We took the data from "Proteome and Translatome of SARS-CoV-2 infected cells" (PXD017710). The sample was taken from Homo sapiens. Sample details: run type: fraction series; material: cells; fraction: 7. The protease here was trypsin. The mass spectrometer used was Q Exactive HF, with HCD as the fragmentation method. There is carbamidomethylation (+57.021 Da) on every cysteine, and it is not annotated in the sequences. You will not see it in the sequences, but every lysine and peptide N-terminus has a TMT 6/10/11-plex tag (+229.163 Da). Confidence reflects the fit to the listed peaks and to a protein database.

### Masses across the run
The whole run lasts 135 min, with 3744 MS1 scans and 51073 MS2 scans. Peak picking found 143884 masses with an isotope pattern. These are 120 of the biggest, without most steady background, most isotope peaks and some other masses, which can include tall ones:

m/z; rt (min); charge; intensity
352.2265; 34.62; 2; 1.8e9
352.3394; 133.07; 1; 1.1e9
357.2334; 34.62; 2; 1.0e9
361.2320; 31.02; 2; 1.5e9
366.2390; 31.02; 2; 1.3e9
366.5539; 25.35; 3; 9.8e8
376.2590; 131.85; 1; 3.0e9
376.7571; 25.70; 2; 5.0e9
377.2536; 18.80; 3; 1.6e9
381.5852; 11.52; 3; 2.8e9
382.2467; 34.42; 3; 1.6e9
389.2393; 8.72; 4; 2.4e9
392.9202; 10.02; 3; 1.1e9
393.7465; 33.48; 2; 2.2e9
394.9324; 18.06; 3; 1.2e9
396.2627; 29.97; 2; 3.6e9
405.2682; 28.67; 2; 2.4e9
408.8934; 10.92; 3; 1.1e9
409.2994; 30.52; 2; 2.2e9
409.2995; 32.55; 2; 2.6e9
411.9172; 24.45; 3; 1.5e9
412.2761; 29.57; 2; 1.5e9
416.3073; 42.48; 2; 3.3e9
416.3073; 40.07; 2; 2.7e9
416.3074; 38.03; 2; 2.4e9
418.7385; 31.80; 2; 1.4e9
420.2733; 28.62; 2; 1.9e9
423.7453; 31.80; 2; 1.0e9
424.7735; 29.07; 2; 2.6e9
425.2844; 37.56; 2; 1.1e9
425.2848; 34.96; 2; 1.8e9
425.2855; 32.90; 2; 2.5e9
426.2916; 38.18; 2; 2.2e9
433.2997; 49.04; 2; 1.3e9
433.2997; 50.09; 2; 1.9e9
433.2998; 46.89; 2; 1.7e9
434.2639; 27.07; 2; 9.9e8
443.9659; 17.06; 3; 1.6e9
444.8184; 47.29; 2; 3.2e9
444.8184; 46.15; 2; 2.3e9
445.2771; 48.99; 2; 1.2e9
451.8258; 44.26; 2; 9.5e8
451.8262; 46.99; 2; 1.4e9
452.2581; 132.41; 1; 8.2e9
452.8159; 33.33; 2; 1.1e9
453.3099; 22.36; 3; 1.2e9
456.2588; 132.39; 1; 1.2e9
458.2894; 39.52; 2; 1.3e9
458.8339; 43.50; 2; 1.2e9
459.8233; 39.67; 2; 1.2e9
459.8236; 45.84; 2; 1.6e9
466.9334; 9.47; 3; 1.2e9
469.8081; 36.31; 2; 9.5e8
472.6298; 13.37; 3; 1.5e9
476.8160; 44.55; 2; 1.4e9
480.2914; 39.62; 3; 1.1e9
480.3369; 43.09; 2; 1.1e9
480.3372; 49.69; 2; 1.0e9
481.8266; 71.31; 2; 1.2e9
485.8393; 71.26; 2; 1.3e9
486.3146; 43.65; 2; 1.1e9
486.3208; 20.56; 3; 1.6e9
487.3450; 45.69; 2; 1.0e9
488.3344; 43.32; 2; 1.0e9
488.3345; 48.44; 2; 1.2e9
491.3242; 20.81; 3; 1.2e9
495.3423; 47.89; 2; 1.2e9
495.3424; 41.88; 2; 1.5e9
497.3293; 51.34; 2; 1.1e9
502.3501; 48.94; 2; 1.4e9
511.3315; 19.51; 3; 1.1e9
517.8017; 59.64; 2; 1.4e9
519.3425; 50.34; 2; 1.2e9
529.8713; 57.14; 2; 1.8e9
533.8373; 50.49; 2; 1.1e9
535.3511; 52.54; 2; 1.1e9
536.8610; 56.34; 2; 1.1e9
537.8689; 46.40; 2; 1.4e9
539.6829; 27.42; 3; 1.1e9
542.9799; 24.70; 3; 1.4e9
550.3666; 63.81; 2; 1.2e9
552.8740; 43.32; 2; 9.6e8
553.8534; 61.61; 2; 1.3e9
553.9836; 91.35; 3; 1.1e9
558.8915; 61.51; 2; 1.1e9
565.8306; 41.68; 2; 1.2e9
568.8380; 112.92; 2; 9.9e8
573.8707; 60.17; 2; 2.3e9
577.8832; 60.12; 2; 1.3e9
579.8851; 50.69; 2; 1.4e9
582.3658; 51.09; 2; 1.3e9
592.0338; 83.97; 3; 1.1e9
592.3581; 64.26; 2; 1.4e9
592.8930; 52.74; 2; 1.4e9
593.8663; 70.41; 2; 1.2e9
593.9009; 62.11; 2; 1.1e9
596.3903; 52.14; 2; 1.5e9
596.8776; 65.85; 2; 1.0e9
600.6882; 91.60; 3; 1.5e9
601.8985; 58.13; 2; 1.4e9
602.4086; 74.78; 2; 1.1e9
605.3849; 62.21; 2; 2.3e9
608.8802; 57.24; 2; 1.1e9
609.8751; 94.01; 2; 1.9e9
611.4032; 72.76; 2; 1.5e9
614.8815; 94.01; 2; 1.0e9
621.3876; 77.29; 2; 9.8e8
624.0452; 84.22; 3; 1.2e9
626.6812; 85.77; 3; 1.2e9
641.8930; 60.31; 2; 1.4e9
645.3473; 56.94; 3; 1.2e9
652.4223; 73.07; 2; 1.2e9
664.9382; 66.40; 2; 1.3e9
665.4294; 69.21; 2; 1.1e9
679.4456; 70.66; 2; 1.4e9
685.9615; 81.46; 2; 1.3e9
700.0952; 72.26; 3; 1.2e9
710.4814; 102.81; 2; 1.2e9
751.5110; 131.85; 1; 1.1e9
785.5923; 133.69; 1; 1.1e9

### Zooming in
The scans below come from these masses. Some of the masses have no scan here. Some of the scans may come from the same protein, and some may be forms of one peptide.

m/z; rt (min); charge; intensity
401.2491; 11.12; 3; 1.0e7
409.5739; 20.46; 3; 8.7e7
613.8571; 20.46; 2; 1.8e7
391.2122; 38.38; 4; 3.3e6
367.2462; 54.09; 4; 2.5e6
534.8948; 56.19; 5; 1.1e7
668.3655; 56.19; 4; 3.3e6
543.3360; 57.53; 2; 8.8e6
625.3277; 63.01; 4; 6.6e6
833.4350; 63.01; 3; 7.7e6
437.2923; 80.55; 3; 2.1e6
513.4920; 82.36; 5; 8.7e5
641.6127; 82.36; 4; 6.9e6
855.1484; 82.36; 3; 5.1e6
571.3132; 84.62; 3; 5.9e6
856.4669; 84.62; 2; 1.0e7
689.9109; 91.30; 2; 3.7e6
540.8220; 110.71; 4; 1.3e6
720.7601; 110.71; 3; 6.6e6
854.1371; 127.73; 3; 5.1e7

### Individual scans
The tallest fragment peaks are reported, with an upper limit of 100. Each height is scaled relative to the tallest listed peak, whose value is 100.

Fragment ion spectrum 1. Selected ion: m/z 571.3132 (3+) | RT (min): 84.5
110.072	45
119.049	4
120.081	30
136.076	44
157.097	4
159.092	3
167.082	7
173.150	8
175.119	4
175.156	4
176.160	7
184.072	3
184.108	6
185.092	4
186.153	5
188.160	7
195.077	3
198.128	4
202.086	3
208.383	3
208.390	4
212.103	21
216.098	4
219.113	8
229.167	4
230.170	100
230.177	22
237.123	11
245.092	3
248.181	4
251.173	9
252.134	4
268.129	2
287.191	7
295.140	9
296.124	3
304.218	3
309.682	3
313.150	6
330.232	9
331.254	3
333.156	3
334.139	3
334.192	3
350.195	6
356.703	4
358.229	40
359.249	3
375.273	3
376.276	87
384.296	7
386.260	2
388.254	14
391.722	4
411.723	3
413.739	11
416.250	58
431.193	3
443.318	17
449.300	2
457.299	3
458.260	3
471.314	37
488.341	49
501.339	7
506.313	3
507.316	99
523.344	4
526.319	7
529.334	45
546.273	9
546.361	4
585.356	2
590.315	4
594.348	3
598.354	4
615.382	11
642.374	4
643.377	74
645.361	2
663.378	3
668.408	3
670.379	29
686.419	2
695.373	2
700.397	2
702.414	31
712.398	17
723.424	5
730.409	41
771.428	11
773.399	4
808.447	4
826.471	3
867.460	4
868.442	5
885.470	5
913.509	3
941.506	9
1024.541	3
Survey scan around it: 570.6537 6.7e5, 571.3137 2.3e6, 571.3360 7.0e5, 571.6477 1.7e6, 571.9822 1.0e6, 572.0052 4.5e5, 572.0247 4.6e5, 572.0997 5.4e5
Assignments:
136.076	immonium Y
157.097	int SP-CO
159.092	immonium W
167.082	int SP-H2O
184.108	int PN-CO
185.092	int SP
212.103	int PN
216.098	int NT
230.170	whole tag
295.140	int PNT-H2O
313.150	int PNT
359.249	y1-NH3
376.276	y1
388.254	a1
416.250	b1
501.339	a2
507.316	y2
529.334	b2
615.382	a3
643.377	b3
670.379	y3
702.414	a4
712.398	b4-H2O
730.409	b4
771.428	y4
867.460	y5-H2O
868.442	y5-NH3
885.470	y5
913.509	a6
941.506	b6
1024.541	b7-H2O
Proposed peptides: {"WLNSPNTYMK": "almost certain, 99%"}
From: Gamma-adducin (ADD3, Q9UEY8)

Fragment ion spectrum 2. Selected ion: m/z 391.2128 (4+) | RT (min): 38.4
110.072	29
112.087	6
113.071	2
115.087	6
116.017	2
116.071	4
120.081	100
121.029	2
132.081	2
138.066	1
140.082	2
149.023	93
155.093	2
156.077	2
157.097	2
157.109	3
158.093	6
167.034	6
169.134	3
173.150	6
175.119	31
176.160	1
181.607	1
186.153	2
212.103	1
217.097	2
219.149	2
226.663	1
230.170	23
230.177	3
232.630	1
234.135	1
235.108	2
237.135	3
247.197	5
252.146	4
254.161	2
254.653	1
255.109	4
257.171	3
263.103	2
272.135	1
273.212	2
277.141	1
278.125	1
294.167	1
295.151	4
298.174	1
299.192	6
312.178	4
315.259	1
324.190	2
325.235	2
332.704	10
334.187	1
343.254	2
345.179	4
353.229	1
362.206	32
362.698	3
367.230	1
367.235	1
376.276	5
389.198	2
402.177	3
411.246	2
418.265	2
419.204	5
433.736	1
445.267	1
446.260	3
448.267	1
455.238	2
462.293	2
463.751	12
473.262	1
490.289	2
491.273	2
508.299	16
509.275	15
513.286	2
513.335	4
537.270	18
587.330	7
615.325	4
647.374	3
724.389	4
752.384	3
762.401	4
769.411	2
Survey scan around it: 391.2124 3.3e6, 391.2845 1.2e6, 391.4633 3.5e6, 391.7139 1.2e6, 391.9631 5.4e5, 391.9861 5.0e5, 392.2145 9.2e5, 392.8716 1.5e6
Assignments:
110.072	immonium H
112.087	immonium R-NH3
120.081	immonium F
157.109	y1-H2O
158.093	y1-NH3
175.119	y1
230.170	whole tag
235.108	int FD-CO
237.135	int VH
254.161	int RP
254.653	y4++
263.103	int FD
272.135	int DR
294.167	y2-H2O
295.151	y2-NH3
312.178	y2
324.190	y5-NH3++
332.704	y5++
334.187	int PVH
353.229	int RPV
362.206	a1
411.246	y3
419.204	int FDR
455.238	y7-NH3++
463.751	y7++
490.289	y4-H2O
491.273	y4-NH3
508.299	y4
509.275	a2
513.286	y8++
537.270	b2
647.374	y5-NH3
762.401	y6-NH3
Proposed peptides: {"CFVFDRPVHR": "almost certain, 99%"}
From: Guanylate-binding protein 1 (GBP1, P32455)

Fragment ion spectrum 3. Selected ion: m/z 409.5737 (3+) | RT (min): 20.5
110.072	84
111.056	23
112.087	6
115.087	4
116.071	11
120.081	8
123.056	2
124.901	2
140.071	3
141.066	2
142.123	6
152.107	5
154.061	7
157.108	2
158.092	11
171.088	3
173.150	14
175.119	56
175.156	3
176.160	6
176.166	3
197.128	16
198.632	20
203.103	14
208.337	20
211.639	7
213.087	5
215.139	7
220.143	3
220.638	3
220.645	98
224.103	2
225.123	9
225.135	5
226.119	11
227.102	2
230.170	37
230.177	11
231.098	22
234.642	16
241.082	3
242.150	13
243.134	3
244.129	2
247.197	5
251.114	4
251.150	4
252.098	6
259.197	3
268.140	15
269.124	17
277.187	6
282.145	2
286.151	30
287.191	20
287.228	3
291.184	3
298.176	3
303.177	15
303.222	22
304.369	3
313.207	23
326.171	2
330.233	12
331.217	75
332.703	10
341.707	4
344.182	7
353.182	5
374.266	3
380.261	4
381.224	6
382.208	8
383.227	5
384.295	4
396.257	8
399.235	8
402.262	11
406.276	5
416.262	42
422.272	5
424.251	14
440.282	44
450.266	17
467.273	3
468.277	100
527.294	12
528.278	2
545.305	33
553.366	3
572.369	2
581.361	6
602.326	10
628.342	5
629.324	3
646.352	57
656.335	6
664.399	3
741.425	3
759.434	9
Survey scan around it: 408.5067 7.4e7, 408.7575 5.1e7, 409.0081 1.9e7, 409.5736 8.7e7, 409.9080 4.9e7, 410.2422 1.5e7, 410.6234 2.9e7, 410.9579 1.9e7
Assignments:
110.072	immonium H
112.087	immonium R-NH3
157.108	y1-H2O
158.092	y1-NH3
175.119	y1
197.128	int LT-H2O
203.103	int TE-CO
213.087	int TE-H2O
215.139	int LT
225.123	int EL-H2O
230.170	whole tag
231.098	int TE
234.642	b2++
242.150	int LQ
243.134	int EL
251.150	int HL
286.151	y2-NH3
291.184	b3++
303.177	y2
303.222	a1
326.171	int LTE-H2O
331.217	b1
332.703	b4-H2O++
341.707	b4++
344.182	int LTE
399.235	y3-NH3
416.262	y3
440.282	a2
450.266	b2-H2O
468.277	b2
527.294	y4-H2O
528.278	y4-NH3
545.305	y4
553.366	a3
581.361	b3
628.342	y5-H2O
629.324	y5-NH3
646.352	y5
664.399	b4-H2O
741.425	y6-H2O
759.434	y6
Proposed peptides: {"THLTELQR": "almost certain, 99%"}
From: 2-oxoglutarate dehydrogenase complex component E1 (OGDH, Q02218)

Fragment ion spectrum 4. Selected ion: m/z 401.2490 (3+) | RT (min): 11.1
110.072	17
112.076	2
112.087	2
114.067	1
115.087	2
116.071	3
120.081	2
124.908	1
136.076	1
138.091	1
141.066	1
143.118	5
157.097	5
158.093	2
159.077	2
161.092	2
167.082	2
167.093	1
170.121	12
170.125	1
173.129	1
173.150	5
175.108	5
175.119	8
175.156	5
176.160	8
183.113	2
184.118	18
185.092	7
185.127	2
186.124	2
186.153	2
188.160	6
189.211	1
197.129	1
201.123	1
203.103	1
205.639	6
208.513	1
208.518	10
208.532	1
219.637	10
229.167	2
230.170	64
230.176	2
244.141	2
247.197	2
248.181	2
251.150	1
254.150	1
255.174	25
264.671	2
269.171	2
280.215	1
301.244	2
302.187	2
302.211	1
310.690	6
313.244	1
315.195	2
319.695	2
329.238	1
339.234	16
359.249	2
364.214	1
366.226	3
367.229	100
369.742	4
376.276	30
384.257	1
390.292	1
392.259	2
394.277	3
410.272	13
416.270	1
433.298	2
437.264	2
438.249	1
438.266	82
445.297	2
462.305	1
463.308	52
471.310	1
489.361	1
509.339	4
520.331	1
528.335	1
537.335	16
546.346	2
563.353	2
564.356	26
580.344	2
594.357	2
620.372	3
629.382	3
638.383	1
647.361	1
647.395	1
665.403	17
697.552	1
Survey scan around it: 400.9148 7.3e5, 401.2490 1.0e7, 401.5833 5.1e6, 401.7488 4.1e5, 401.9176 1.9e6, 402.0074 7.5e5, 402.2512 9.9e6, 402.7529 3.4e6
Assignments:
110.072	immonium H
173.129	int VT-CO
175.108	int TT-CO
183.113	int VT-H2O
184.118	b1++
185.092	int TT-H2O
201.123	int VT
203.103	int TT
219.637	b2++
230.170	whole tag
269.171	b3++
310.690	b4-H2O++
319.695	b4++
339.234	a1
359.249	y1-NH3
367.229	b1
376.276	y1
410.272	a2
438.266	b2
445.297	y2-H2O
463.308	y2
509.339	a3
537.335	b3
546.346	y3-H2O
564.356	y3
620.372	b4-H2O
638.383	b4
647.395	y4-H2O
665.403	y4
Proposed peptides: {"HAVTTSK": "almost certain, 99%"}
From: GTP-binding protein 10 (GTPBP10, A4D1E9)

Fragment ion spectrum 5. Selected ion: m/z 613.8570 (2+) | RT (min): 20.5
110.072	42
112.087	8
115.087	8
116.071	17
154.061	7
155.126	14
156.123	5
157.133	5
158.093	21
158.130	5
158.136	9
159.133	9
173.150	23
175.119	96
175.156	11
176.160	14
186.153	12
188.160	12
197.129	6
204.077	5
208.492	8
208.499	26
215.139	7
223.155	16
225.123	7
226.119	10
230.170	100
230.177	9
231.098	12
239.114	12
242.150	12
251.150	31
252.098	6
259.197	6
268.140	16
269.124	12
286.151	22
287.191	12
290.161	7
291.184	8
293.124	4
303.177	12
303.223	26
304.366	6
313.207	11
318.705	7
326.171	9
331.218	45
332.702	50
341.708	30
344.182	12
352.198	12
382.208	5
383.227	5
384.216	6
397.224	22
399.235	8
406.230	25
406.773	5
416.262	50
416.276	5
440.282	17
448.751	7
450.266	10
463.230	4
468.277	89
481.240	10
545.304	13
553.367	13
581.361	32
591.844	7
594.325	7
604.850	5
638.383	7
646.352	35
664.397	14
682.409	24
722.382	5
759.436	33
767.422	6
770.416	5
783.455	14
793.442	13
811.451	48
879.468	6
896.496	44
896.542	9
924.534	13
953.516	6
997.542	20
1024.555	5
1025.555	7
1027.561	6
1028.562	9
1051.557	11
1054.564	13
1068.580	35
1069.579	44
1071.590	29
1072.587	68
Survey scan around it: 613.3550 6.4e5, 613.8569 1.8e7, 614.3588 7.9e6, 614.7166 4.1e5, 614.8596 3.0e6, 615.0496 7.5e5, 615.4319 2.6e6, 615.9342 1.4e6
The same neutral mass as scan 3, at another charge and at about the same time. Shared peaks include scan 3's b3, b4++, y1, y2, y3, y4, y5 and y6.
Assignments:
110.072	immonium H
112.087	immonium R-NH3
158.093	y1-NH3
175.119	y1
197.129	int LT-H2O
215.139	int LT
223.155	int HL-CO
230.170	whole tag
231.098	int TE
242.150	int LQ
251.150	int HL
286.151	y2-NH3
303.177	y2
303.223	a1
326.171	int LTE-H2O
331.218	b1
332.702	b4-H2O++
341.708	b4++
344.182	int LTE
352.198	int HLT
397.224	b5-H2O++
399.235	y3-NH3
406.230	b5++
416.262	y3
440.282	a2
448.751	y7++
450.266	b2-H2O
468.277	b2
481.240	int HLTE
545.304	y4
553.367	a3
581.361	b3
604.850	parent-H2O++
646.352	y5
664.397	b4-H2O
682.409	b4
759.436	y6
783.455	a5
793.442	b5-H2O
811.451	b5
879.468	y7-NH3
896.496	y7
896.542	a6
924.534	b6
Proposed peptides: {"THLTELQR": "almost certain, 99%"}
From: 2-oxoglutarate dehydrogenase complex component E1 (OGDH, Q02218)

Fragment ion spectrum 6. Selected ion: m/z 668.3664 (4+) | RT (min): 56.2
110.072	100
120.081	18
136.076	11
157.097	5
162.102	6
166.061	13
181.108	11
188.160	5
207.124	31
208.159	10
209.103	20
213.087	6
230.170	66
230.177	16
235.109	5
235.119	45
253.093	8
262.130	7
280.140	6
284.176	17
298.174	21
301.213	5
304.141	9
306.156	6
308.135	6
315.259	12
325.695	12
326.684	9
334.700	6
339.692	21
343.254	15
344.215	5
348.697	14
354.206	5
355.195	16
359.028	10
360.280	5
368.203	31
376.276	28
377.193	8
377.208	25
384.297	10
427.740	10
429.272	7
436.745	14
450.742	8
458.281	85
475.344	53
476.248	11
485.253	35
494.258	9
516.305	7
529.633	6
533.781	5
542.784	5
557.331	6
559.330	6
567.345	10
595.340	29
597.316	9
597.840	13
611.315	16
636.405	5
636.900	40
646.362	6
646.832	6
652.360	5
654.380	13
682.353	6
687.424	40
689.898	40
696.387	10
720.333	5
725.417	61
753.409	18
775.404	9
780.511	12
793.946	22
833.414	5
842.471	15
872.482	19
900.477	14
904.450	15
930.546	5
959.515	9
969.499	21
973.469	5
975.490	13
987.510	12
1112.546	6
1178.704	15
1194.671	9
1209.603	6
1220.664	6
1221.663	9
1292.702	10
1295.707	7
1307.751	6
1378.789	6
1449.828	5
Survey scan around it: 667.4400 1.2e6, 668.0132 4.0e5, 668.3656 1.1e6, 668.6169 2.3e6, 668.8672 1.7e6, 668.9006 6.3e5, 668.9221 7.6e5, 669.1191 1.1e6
Assignments:
110.072	immonium H
120.081	immonium F
136.076	immonium Y
181.108	int HA-CO
207.124	int PH-CO
209.103	int HA
213.087	int PD
230.170	whole tag
235.109	int FS
235.119	int PH
253.093	int DH
280.140	int HAA
298.174	b3++
306.156	int PHA
315.259	a1
339.692	b4-H2O++
343.254	b1
344.215	y4++
348.697	b4++
368.203	b5-H2O++
376.276	y1
377.193	int PHAA
377.208	b5++
450.742	b6++
458.281	b2
475.344	y2
485.253	b7-H2O++
494.258	b7++
516.305	y7++
529.633	y12+++
533.781	b8-H2O++
542.784	b8++
567.345	a3
595.340	b3
597.840	y8++
611.315	b9++
646.832	b10++
654.380	y9++
682.353	b11++
687.424	y4
689.898	y10++
696.387	b4
725.417	y11++
753.409	b5
793.946	y12++
842.471	y13++
872.482	a6
900.477	b6
959.515	y15++
969.499	b7-H2O
987.510	b7
1194.671	y8
1307.751	y9
1378.789	y10
1449.828	y11
Proposed peptides: {"IDHTGFSPHAAIYSTRPDVK": "almost certain, 99%"}
From: Gamma-adducin (ADD3, Q9UEY8)

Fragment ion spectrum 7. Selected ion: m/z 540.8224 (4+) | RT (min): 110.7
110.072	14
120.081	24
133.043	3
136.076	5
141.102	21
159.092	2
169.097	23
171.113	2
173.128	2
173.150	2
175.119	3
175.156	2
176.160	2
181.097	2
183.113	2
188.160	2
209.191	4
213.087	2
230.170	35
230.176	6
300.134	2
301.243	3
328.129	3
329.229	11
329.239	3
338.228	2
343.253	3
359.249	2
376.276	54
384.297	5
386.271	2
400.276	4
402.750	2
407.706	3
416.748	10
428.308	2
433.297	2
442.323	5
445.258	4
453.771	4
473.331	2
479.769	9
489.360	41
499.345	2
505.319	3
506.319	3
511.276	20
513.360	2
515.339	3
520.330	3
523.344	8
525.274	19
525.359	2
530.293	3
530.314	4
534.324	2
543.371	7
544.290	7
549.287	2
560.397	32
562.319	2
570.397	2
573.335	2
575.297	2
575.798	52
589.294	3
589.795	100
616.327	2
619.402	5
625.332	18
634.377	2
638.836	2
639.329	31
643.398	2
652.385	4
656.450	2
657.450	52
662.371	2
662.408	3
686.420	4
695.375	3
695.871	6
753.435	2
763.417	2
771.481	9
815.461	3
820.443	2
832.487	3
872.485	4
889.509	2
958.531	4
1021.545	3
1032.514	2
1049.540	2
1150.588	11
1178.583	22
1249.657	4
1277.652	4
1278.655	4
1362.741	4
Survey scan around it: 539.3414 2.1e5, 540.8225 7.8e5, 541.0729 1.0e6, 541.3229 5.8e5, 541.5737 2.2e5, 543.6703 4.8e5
Assignments:
120.081	immonium F
133.043	immonium C(cam)
141.102	int PA-CO
169.097	int PA
171.113	int GL
230.170	whole tag
329.229	y4++
359.249	y1-NH3
376.276	y1
386.271	b1
416.748	b5++
445.258	b6++
489.360	y2
525.274	b7++
543.371	y3-NH3
560.397	y3
573.335	b3-NH3
589.795	b8++
639.329	b9++
657.450	y4
686.420	b4-NH3
695.871	b10++
815.461	b5-NH3
832.487	b5
872.485	b6-NH3
889.509	b6
1021.545	a7
1032.514	b7-NH3
1049.540	b7
1150.588	a8
1178.583	b8
1249.657	a9
1277.652	b9
1278.655	b9 iso1
Proposed peptides: {"RFGLEGCEVLIPALK": "almost certain, 99%"}
From: 2-oxoglutarate dehydrogenase complex component E1 (OGDH, Q02218)

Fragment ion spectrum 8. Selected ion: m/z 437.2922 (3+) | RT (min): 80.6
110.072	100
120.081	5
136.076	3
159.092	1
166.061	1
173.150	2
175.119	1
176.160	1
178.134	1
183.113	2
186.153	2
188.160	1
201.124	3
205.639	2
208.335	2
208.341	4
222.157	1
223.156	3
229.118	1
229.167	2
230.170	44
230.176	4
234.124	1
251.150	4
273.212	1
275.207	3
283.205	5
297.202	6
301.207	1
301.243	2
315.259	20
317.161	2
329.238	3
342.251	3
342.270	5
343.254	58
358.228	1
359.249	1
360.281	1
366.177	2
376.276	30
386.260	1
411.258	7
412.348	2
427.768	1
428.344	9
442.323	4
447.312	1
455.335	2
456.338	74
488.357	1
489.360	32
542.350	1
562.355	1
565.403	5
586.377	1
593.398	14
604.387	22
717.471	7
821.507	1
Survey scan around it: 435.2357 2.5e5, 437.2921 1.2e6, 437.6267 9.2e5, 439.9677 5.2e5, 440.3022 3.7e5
Assignments:
110.072	immonium H
201.124	int LD-CO
223.156	int IH-CO
229.118	int LD
230.170	whole tag
251.150	int IH
297.202	b3++
315.259	a1
343.254	b1
359.249	y1-NH3
366.177	int HLD
376.276	y1
411.258	b5++
427.768	y5++
428.344	a2
456.338	b2
489.360	y2
565.403	a3
586.377	y3-H2O
593.398	b3
604.387	y3
717.471	y4
821.507	b5
Proposed peptides: {"IIHLDLK": "more likely than not, 65%", "ILHLDLK": "less likely, 25%", "LLHLDLK": "less likely, 5%"}
The sequence fits with Ile and with Leu.
From: GTP-binding protein 10 (GTPBP10, A4D1E9) (or a close relative)

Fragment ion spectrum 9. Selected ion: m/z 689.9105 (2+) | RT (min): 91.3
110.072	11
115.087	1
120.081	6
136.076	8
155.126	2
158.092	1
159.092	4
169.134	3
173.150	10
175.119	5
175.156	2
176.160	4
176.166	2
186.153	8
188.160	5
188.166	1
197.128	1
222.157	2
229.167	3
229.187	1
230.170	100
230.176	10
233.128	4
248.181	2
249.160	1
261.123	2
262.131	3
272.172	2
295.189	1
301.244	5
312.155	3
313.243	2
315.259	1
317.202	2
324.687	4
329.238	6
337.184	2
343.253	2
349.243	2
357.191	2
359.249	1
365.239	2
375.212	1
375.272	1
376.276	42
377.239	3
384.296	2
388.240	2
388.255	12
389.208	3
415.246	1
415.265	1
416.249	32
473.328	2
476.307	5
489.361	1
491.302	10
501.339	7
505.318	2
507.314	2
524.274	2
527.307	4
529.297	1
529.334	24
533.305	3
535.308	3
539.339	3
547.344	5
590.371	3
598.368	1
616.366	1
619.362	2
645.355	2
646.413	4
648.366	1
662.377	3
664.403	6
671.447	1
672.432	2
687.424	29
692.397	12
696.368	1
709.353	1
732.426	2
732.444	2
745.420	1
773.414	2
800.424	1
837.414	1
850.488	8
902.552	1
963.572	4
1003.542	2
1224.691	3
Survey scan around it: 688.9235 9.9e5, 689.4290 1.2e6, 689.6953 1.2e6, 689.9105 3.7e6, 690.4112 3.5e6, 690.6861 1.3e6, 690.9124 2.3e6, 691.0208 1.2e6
Assignments:
136.076	immonium Y
159.092	immonium W
230.170	whole tag
312.155	int PVD
359.249	y1-NH3
376.276	y1
388.255	a1
416.249	b1
491.302	y2
501.339	a2
529.334	b2
590.371	y3
664.403	a3
687.424	y4
692.397	b3
850.488	y5
963.572	y6
1003.542	b6
Proposed peptides: {"WLYPVDK": "almost certain, 99%"}
From: Lipid scramblase CLPTM1L (CLPTM1L, Q96KA5)

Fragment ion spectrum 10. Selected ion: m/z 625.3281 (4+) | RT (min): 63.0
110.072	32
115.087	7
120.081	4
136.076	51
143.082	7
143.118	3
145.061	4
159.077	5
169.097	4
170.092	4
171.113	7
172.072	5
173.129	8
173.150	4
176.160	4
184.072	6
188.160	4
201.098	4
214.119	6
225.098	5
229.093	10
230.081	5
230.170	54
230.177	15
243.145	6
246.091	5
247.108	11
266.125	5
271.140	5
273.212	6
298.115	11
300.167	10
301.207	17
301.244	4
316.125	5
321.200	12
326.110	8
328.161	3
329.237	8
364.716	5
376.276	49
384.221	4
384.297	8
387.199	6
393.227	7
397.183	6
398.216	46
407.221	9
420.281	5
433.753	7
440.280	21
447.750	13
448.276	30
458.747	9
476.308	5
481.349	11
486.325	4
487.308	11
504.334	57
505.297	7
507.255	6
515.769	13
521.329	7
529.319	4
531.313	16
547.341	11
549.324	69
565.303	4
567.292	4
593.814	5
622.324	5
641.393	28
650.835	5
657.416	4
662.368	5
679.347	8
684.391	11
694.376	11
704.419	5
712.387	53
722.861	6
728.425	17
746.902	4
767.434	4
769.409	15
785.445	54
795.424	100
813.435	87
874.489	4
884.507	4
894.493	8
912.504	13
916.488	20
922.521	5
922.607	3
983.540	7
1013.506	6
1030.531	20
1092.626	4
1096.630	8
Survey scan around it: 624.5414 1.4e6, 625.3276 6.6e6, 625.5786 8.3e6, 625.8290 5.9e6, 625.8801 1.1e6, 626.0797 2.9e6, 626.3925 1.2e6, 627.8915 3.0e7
Assignments:
110.072	immonium H
115.087	int AA-CO
120.081	immonium F
136.076	immonium Y
143.082	int AA
143.118	int VA-CO
145.061	int SG
159.077	int AS
171.113	int VA
172.072	int GGG
214.119	int VN
225.098	int SH
229.093	int GGGG
230.170	whole tag
246.091	int NM
266.125	int HQ
271.140	int GVN
273.212	a1
301.207	b1
321.200	y3++
328.161	int GGVN
364.716	y4++
376.276	y1
384.221	y5-H2O++
393.227	y5++
420.281	a2
448.276	b2
458.747	y6++
486.325	y2-H2O
487.308	y2-NH3
504.334	y2
507.255	y7-NH3++
515.769	y7++
521.329	a3
531.313	b3-H2O
549.324	b3
565.303	y8++
593.814	y9++
622.324	y10++
641.393	y3
650.835	y11++
679.347	y12++
684.391	a4
694.376	b4-H2O
712.387	b4
722.861	y13++
728.425	y4
767.434	y5-H2O
785.445	y5
795.424	b5-H2O
813.435	b5
884.507	a6
894.493	b6-H2O
912.504	b6
916.488	y6
983.540	b7
1013.506	y7-NH3
1030.531	y7
Proposed peptides: {"AFTYTVAASGGGGVNMGSHQK": "almost certain, 99%"}
From: Gamma-adducin (ADD3, Q9UEY8)

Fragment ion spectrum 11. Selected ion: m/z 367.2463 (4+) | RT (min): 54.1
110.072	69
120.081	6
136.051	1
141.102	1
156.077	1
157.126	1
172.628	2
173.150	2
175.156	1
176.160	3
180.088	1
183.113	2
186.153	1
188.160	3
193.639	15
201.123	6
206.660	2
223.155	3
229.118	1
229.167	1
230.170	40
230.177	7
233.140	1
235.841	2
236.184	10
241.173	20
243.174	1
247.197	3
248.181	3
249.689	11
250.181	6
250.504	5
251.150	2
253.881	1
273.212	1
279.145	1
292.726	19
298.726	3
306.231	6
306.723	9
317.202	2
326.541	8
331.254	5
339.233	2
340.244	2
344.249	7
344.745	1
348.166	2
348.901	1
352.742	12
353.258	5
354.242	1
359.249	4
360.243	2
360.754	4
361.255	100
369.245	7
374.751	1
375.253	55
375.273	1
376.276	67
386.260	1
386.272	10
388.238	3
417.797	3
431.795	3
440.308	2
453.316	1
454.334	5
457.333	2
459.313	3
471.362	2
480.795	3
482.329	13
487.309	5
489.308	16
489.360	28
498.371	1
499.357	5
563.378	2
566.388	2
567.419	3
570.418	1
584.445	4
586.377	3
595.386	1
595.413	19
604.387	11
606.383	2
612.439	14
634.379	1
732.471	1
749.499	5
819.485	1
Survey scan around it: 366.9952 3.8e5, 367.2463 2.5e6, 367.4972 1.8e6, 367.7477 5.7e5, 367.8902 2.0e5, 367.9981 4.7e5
Assignments:
110.072	immonium H
193.639	b1++
201.123	int LD-CO
223.155	int IH-CO
229.118	int LD
230.170	whole tag
250.181	b2++
250.504	b4+++
251.150	int IH
306.723	b3++
326.541	b6+++
359.249	y1-NH3
375.253	b4++
376.276	y1
386.272	b1
431.795	b5++
471.362	a2
480.795	b6-NH3++
482.329	b2-NH3
489.308	b6++
489.360	y2
499.357	b2
584.445	a3
586.377	y3-H2O
595.413	b3-NH3
604.387	y3
612.439	b3
732.471	b4-NH3
749.499	b4
Proposed peptides: {"RIIHLDLK": "almost certain, 99%"}
From: GTP-binding protein 10 (GTPBP10, A4D1E9)

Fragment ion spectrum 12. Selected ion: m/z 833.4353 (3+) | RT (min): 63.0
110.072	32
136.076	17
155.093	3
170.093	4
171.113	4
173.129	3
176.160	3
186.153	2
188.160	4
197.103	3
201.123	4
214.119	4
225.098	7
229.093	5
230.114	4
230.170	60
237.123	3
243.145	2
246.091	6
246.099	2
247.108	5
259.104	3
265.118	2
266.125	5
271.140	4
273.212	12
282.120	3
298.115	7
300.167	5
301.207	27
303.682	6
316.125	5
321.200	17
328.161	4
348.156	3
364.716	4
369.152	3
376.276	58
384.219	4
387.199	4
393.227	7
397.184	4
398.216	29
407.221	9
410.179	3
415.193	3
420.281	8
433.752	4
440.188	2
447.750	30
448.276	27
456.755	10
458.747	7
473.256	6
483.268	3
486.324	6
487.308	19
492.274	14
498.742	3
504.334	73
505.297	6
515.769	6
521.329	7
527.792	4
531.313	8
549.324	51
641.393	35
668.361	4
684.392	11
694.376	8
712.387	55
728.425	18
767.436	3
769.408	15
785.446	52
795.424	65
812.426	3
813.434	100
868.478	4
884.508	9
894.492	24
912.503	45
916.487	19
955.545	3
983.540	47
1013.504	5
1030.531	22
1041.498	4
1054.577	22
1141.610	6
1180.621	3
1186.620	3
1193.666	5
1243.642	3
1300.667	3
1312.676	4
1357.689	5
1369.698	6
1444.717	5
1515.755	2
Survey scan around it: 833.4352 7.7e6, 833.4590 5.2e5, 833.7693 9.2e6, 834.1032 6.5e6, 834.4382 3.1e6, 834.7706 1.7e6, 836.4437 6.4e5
Same neutral mass as scan 10, at another charge and at about the same time. Recurring here: that scan's y4, y4++, y5, y5++, y6, y6++, y7 and y7++.
Assignments:
110.072	immonium H
136.076	immonium Y
171.113	int VA
173.129	int TV-CO
197.103	int SH-CO
201.123	int TV
214.119	int VN
225.098	int SH
229.093	int GGGG
230.114	int AAS
230.170	whole tag
237.123	int TY-CO
246.091	int NM
247.108	int TY-H2O
259.104	int SGGG
265.118	int TY
266.125	int HQ
271.140	int GVN
273.212	a1
282.120	int GSH
301.207	b1
321.200	y3++
328.161	int GGVN
364.716	y4++
376.276	y1
384.219	y5-H2O++
393.227	y5++
410.179	int GSHQ
420.281	a2
448.276	b2
458.747	y6++
486.324	y2-H2O
487.308	y2-NH3
504.334	y2
515.769	y7++
521.329	a3
531.313	b3-H2O
549.324	b3
641.393	y3
684.392	a4
694.376	b4-H2O
712.387	b4
728.425	y4
767.436	y5-H2O
785.446	y5
795.424	b5-H2O
813.434	b5
884.508	a6
894.492	b6-H2O
912.503	b6
916.487	y6
955.545	a7
983.540	b7
1013.504	y7-NH3
1030.531	y7
1054.577	b8
1141.610	b9
1180.621	b10-H2O
1186.620	y9
1243.642	y10
1300.667	y11
1312.676	b12
1357.689	y12
1369.698	b13
1444.717	y13
1515.755	y14
Proposed peptides: {"AFTYTVAASGGGGVNMGSHQK": "almost certain, 99%"}
From: Gamma-adducin (ADD3, Q9UEY8)

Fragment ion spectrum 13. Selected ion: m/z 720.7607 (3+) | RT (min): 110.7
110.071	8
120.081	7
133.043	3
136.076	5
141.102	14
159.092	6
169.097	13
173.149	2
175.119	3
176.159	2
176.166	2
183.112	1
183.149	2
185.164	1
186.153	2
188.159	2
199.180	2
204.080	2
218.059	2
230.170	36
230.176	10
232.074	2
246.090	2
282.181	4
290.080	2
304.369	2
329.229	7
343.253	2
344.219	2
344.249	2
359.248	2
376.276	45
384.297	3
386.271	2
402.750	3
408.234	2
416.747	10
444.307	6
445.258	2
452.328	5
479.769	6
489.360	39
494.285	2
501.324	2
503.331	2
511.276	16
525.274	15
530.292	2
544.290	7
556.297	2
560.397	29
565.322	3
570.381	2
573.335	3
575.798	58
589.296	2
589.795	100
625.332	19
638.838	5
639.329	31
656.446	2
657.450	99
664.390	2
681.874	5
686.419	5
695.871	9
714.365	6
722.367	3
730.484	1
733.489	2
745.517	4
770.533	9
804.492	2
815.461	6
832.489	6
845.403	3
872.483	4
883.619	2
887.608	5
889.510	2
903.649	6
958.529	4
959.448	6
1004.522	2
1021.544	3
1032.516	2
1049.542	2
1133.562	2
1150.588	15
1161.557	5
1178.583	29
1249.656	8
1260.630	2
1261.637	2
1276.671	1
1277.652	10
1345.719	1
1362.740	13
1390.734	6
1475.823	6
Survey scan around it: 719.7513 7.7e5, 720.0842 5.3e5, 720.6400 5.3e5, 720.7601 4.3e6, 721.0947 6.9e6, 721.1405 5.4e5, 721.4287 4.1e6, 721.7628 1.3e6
The same neutral mass as scan 7, in a different charge state and at about the same time. Recurring here: that scan's b9, b9++, b10++, y1, y2, y3, y4 and y4++.
Assignments:
120.081	immonium F
133.043	immonium C(cam)
141.102	int PA-CO
169.097	int PA
218.059	int GC
230.170	whole tag
282.181	int IPA
290.080	int CE
329.229	y4++
359.248	y1-NH3
376.276	y1
386.271	b1
408.234	b5-NH3++
416.747	b5++
445.258	b6++
489.360	y2
525.274	b7++
560.397	y3
573.335	b3-NH3
589.795	b8++
639.329	b9++
657.450	y4
686.419	b4-NH3
695.871	b10++
770.533	y5
804.492	a5
815.461	b5-NH3
832.489	b5
872.483	b6-NH3
883.619	y6
889.510	b6
1021.544	a7
1032.516	b7-NH3
1049.542	b7
1150.588	a8
1161.557	b8-NH3
1178.583	b8
1249.656	a9
1260.630	b9-NH3
1261.637	b9-NH3 iso1
1277.652	b9
1362.740	a10
1390.734	b10
Proposed peptides: {"RFGLEGCEVLIPALK": "almost certain, 99%"}
From: 2-oxoglutarate dehydrogenase complex component E1 (OGDH, Q02218)

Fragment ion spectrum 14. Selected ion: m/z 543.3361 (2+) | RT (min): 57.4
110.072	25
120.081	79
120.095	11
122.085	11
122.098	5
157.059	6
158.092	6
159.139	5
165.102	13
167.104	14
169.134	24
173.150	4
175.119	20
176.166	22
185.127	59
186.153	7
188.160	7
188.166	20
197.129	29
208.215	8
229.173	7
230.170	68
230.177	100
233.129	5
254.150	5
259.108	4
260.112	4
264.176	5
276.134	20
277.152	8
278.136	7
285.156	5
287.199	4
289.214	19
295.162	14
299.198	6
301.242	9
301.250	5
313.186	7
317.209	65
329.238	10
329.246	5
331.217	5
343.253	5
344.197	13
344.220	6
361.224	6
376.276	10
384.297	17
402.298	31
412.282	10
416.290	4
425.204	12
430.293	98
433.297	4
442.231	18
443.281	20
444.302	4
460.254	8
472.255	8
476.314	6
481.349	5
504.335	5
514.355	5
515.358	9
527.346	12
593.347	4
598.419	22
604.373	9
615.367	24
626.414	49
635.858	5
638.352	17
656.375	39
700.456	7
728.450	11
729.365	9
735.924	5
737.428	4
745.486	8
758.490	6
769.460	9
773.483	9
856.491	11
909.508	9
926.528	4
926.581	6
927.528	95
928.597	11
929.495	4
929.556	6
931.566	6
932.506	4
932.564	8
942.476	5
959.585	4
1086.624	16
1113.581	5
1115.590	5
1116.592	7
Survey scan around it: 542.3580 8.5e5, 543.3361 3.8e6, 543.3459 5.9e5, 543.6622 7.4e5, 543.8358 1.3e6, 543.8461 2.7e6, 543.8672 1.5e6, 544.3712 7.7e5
Assignments:
158.092	y1-NH3
175.119	y1
230.170	whole tag
331.217	y2
402.298	a2
412.282	b2-H2O
430.293	b2
444.302	y3
527.346	b3
656.375	y5
737.428	b5-H2O
769.460	y6
Proposed peptides: {"SIPDIRR": "about even, 40%"}
From: Semaphorin-4G (SEMA4G, Q9NTN9) (or a close relative), if the peptide is right

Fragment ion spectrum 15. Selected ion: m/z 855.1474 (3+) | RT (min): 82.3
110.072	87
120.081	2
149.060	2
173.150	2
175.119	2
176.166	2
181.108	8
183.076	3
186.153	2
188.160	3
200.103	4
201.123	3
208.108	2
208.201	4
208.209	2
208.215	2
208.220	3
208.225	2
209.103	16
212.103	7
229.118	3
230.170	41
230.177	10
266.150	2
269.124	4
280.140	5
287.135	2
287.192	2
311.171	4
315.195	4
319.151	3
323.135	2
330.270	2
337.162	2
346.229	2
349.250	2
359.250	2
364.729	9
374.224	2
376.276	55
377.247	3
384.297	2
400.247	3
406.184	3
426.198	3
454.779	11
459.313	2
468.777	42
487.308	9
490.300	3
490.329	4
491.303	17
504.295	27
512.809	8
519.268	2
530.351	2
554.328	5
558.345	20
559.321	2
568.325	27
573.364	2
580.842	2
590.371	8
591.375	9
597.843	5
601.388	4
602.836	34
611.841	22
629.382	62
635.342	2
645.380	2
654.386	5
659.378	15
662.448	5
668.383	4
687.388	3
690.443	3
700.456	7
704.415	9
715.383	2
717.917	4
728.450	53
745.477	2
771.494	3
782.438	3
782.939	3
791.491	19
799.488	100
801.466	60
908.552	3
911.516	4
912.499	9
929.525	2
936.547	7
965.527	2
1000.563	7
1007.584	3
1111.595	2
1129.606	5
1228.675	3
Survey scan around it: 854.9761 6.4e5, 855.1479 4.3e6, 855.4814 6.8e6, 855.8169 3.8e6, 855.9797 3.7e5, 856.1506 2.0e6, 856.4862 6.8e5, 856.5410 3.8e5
Assignments:
110.072	immonium H
181.108	int AH-CO
200.103	int AQ
201.123	int SL
209.103	int AH
212.103	int PN
229.118	int VE
230.170	whole tag
269.124	int AQS-H2O
280.140	int AHA
287.135	int AQS
287.192	b1
311.171	int PNV
337.162	int HAQ
346.229	a2
359.250	y1-NH3
374.224	b2
376.276	y1
426.198	int EAQP
459.313	a3
468.777	b8++
487.308	b3
491.303	y2
504.295	b9++
530.351	a4
558.345	b4
559.321	b10-H2O++
568.325	b10++
590.371	y3
601.388	a5
602.836	b11-H2O++
611.841	b11++
629.382	b5
659.378	b12-H2O++
668.383	b12++
687.388	y4-NH3
700.456	a6
704.415	y4
717.917	b13++
728.450	b6
771.494	a7
782.438	b14++
782.939	b14++ iso1
799.488	b7
801.466	y5
908.552	a8
911.516	y6-H2O
912.499	y6-NH3
929.525	y6
936.547	b8
1000.563	y7
1007.584	b9
1111.595	y8-H2O
1129.606	y8
1228.675	y9
Proposed peptides: {"GSLAAVAHAQSLVEAQPNVDK": "almost certain, 99%"}
From: 2-oxoglutarate dehydrogenase complex component E1 (OGDH, Q02218)

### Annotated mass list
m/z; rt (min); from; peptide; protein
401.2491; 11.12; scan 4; HAVTTSK; GTPBP10
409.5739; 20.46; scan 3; THLTELQR; OGDH
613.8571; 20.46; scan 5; THLTELQR; OGDH
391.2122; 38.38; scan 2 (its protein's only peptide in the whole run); CFVFDRPVHR; GBP1 (rests on one peptide)
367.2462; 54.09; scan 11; RIIHLDLK; GTPBP10
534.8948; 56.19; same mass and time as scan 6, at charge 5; IDHTGFSPHAAIYSTRPDVK; ADD3
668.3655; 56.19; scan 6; IDHTGFSPHAAIYSTRPDVK; ADD3
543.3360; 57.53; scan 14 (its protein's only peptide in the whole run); SIPDIRR (only a guess); SEMA4G (or a close relative), if the peptide is right (rests on one peptide)
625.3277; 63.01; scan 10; AFTYTVAASGGGGVNMGSHQK; ADD3
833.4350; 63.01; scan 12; AFTYTVAASGGGGVNMGSHQK; ADD3
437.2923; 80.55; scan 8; IIHLDLK (I or L uncertain); GTPBP10 (or a close relative)
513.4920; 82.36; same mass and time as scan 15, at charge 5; GSLAAVAHAQSLVEAQPNVDK; OGDH
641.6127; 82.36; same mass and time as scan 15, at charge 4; GSLAAVAHAQSLVEAQPNVDK; OGDH
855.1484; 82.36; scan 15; GSLAAVAHAQSLVEAQPNVDK; OGDH
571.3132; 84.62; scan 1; WLNSPNTYMK; ADD3
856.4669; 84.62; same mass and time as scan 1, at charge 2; WLNSPNTYMK; ADD3
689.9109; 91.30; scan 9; WLYPVDK; CLPTM1L
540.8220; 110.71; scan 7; RFGLEGCEVLIPALK; OGDH
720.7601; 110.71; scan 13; RFGLEGCEVLIPALK; OGDH
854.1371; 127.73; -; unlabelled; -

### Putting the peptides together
- Scans 1, 6, 10 and 12: 3 peptides of Gamma-adducin (ADD3, Q9UEY8). These scans cover residues 208-227, 343-363 and 439-448 of its 706 residues.
- Scans 3, 5, 7, 13 and 15: 3 peptides of 2-oxoglutarate dehydrogenase complex component E1 (OGDH, Q02218). These scans cover residues 102-122, 277-291 and 1001-1008 of its 1023 residues.
- Scans 4, 8 and 11: 3 peptides of GTP-binding protein 10 (GTPBP10, A4D1E9). These scans cover residues 139-146 and 377-383 of its 387 residues. 1 of the peptides could also come from a close relative.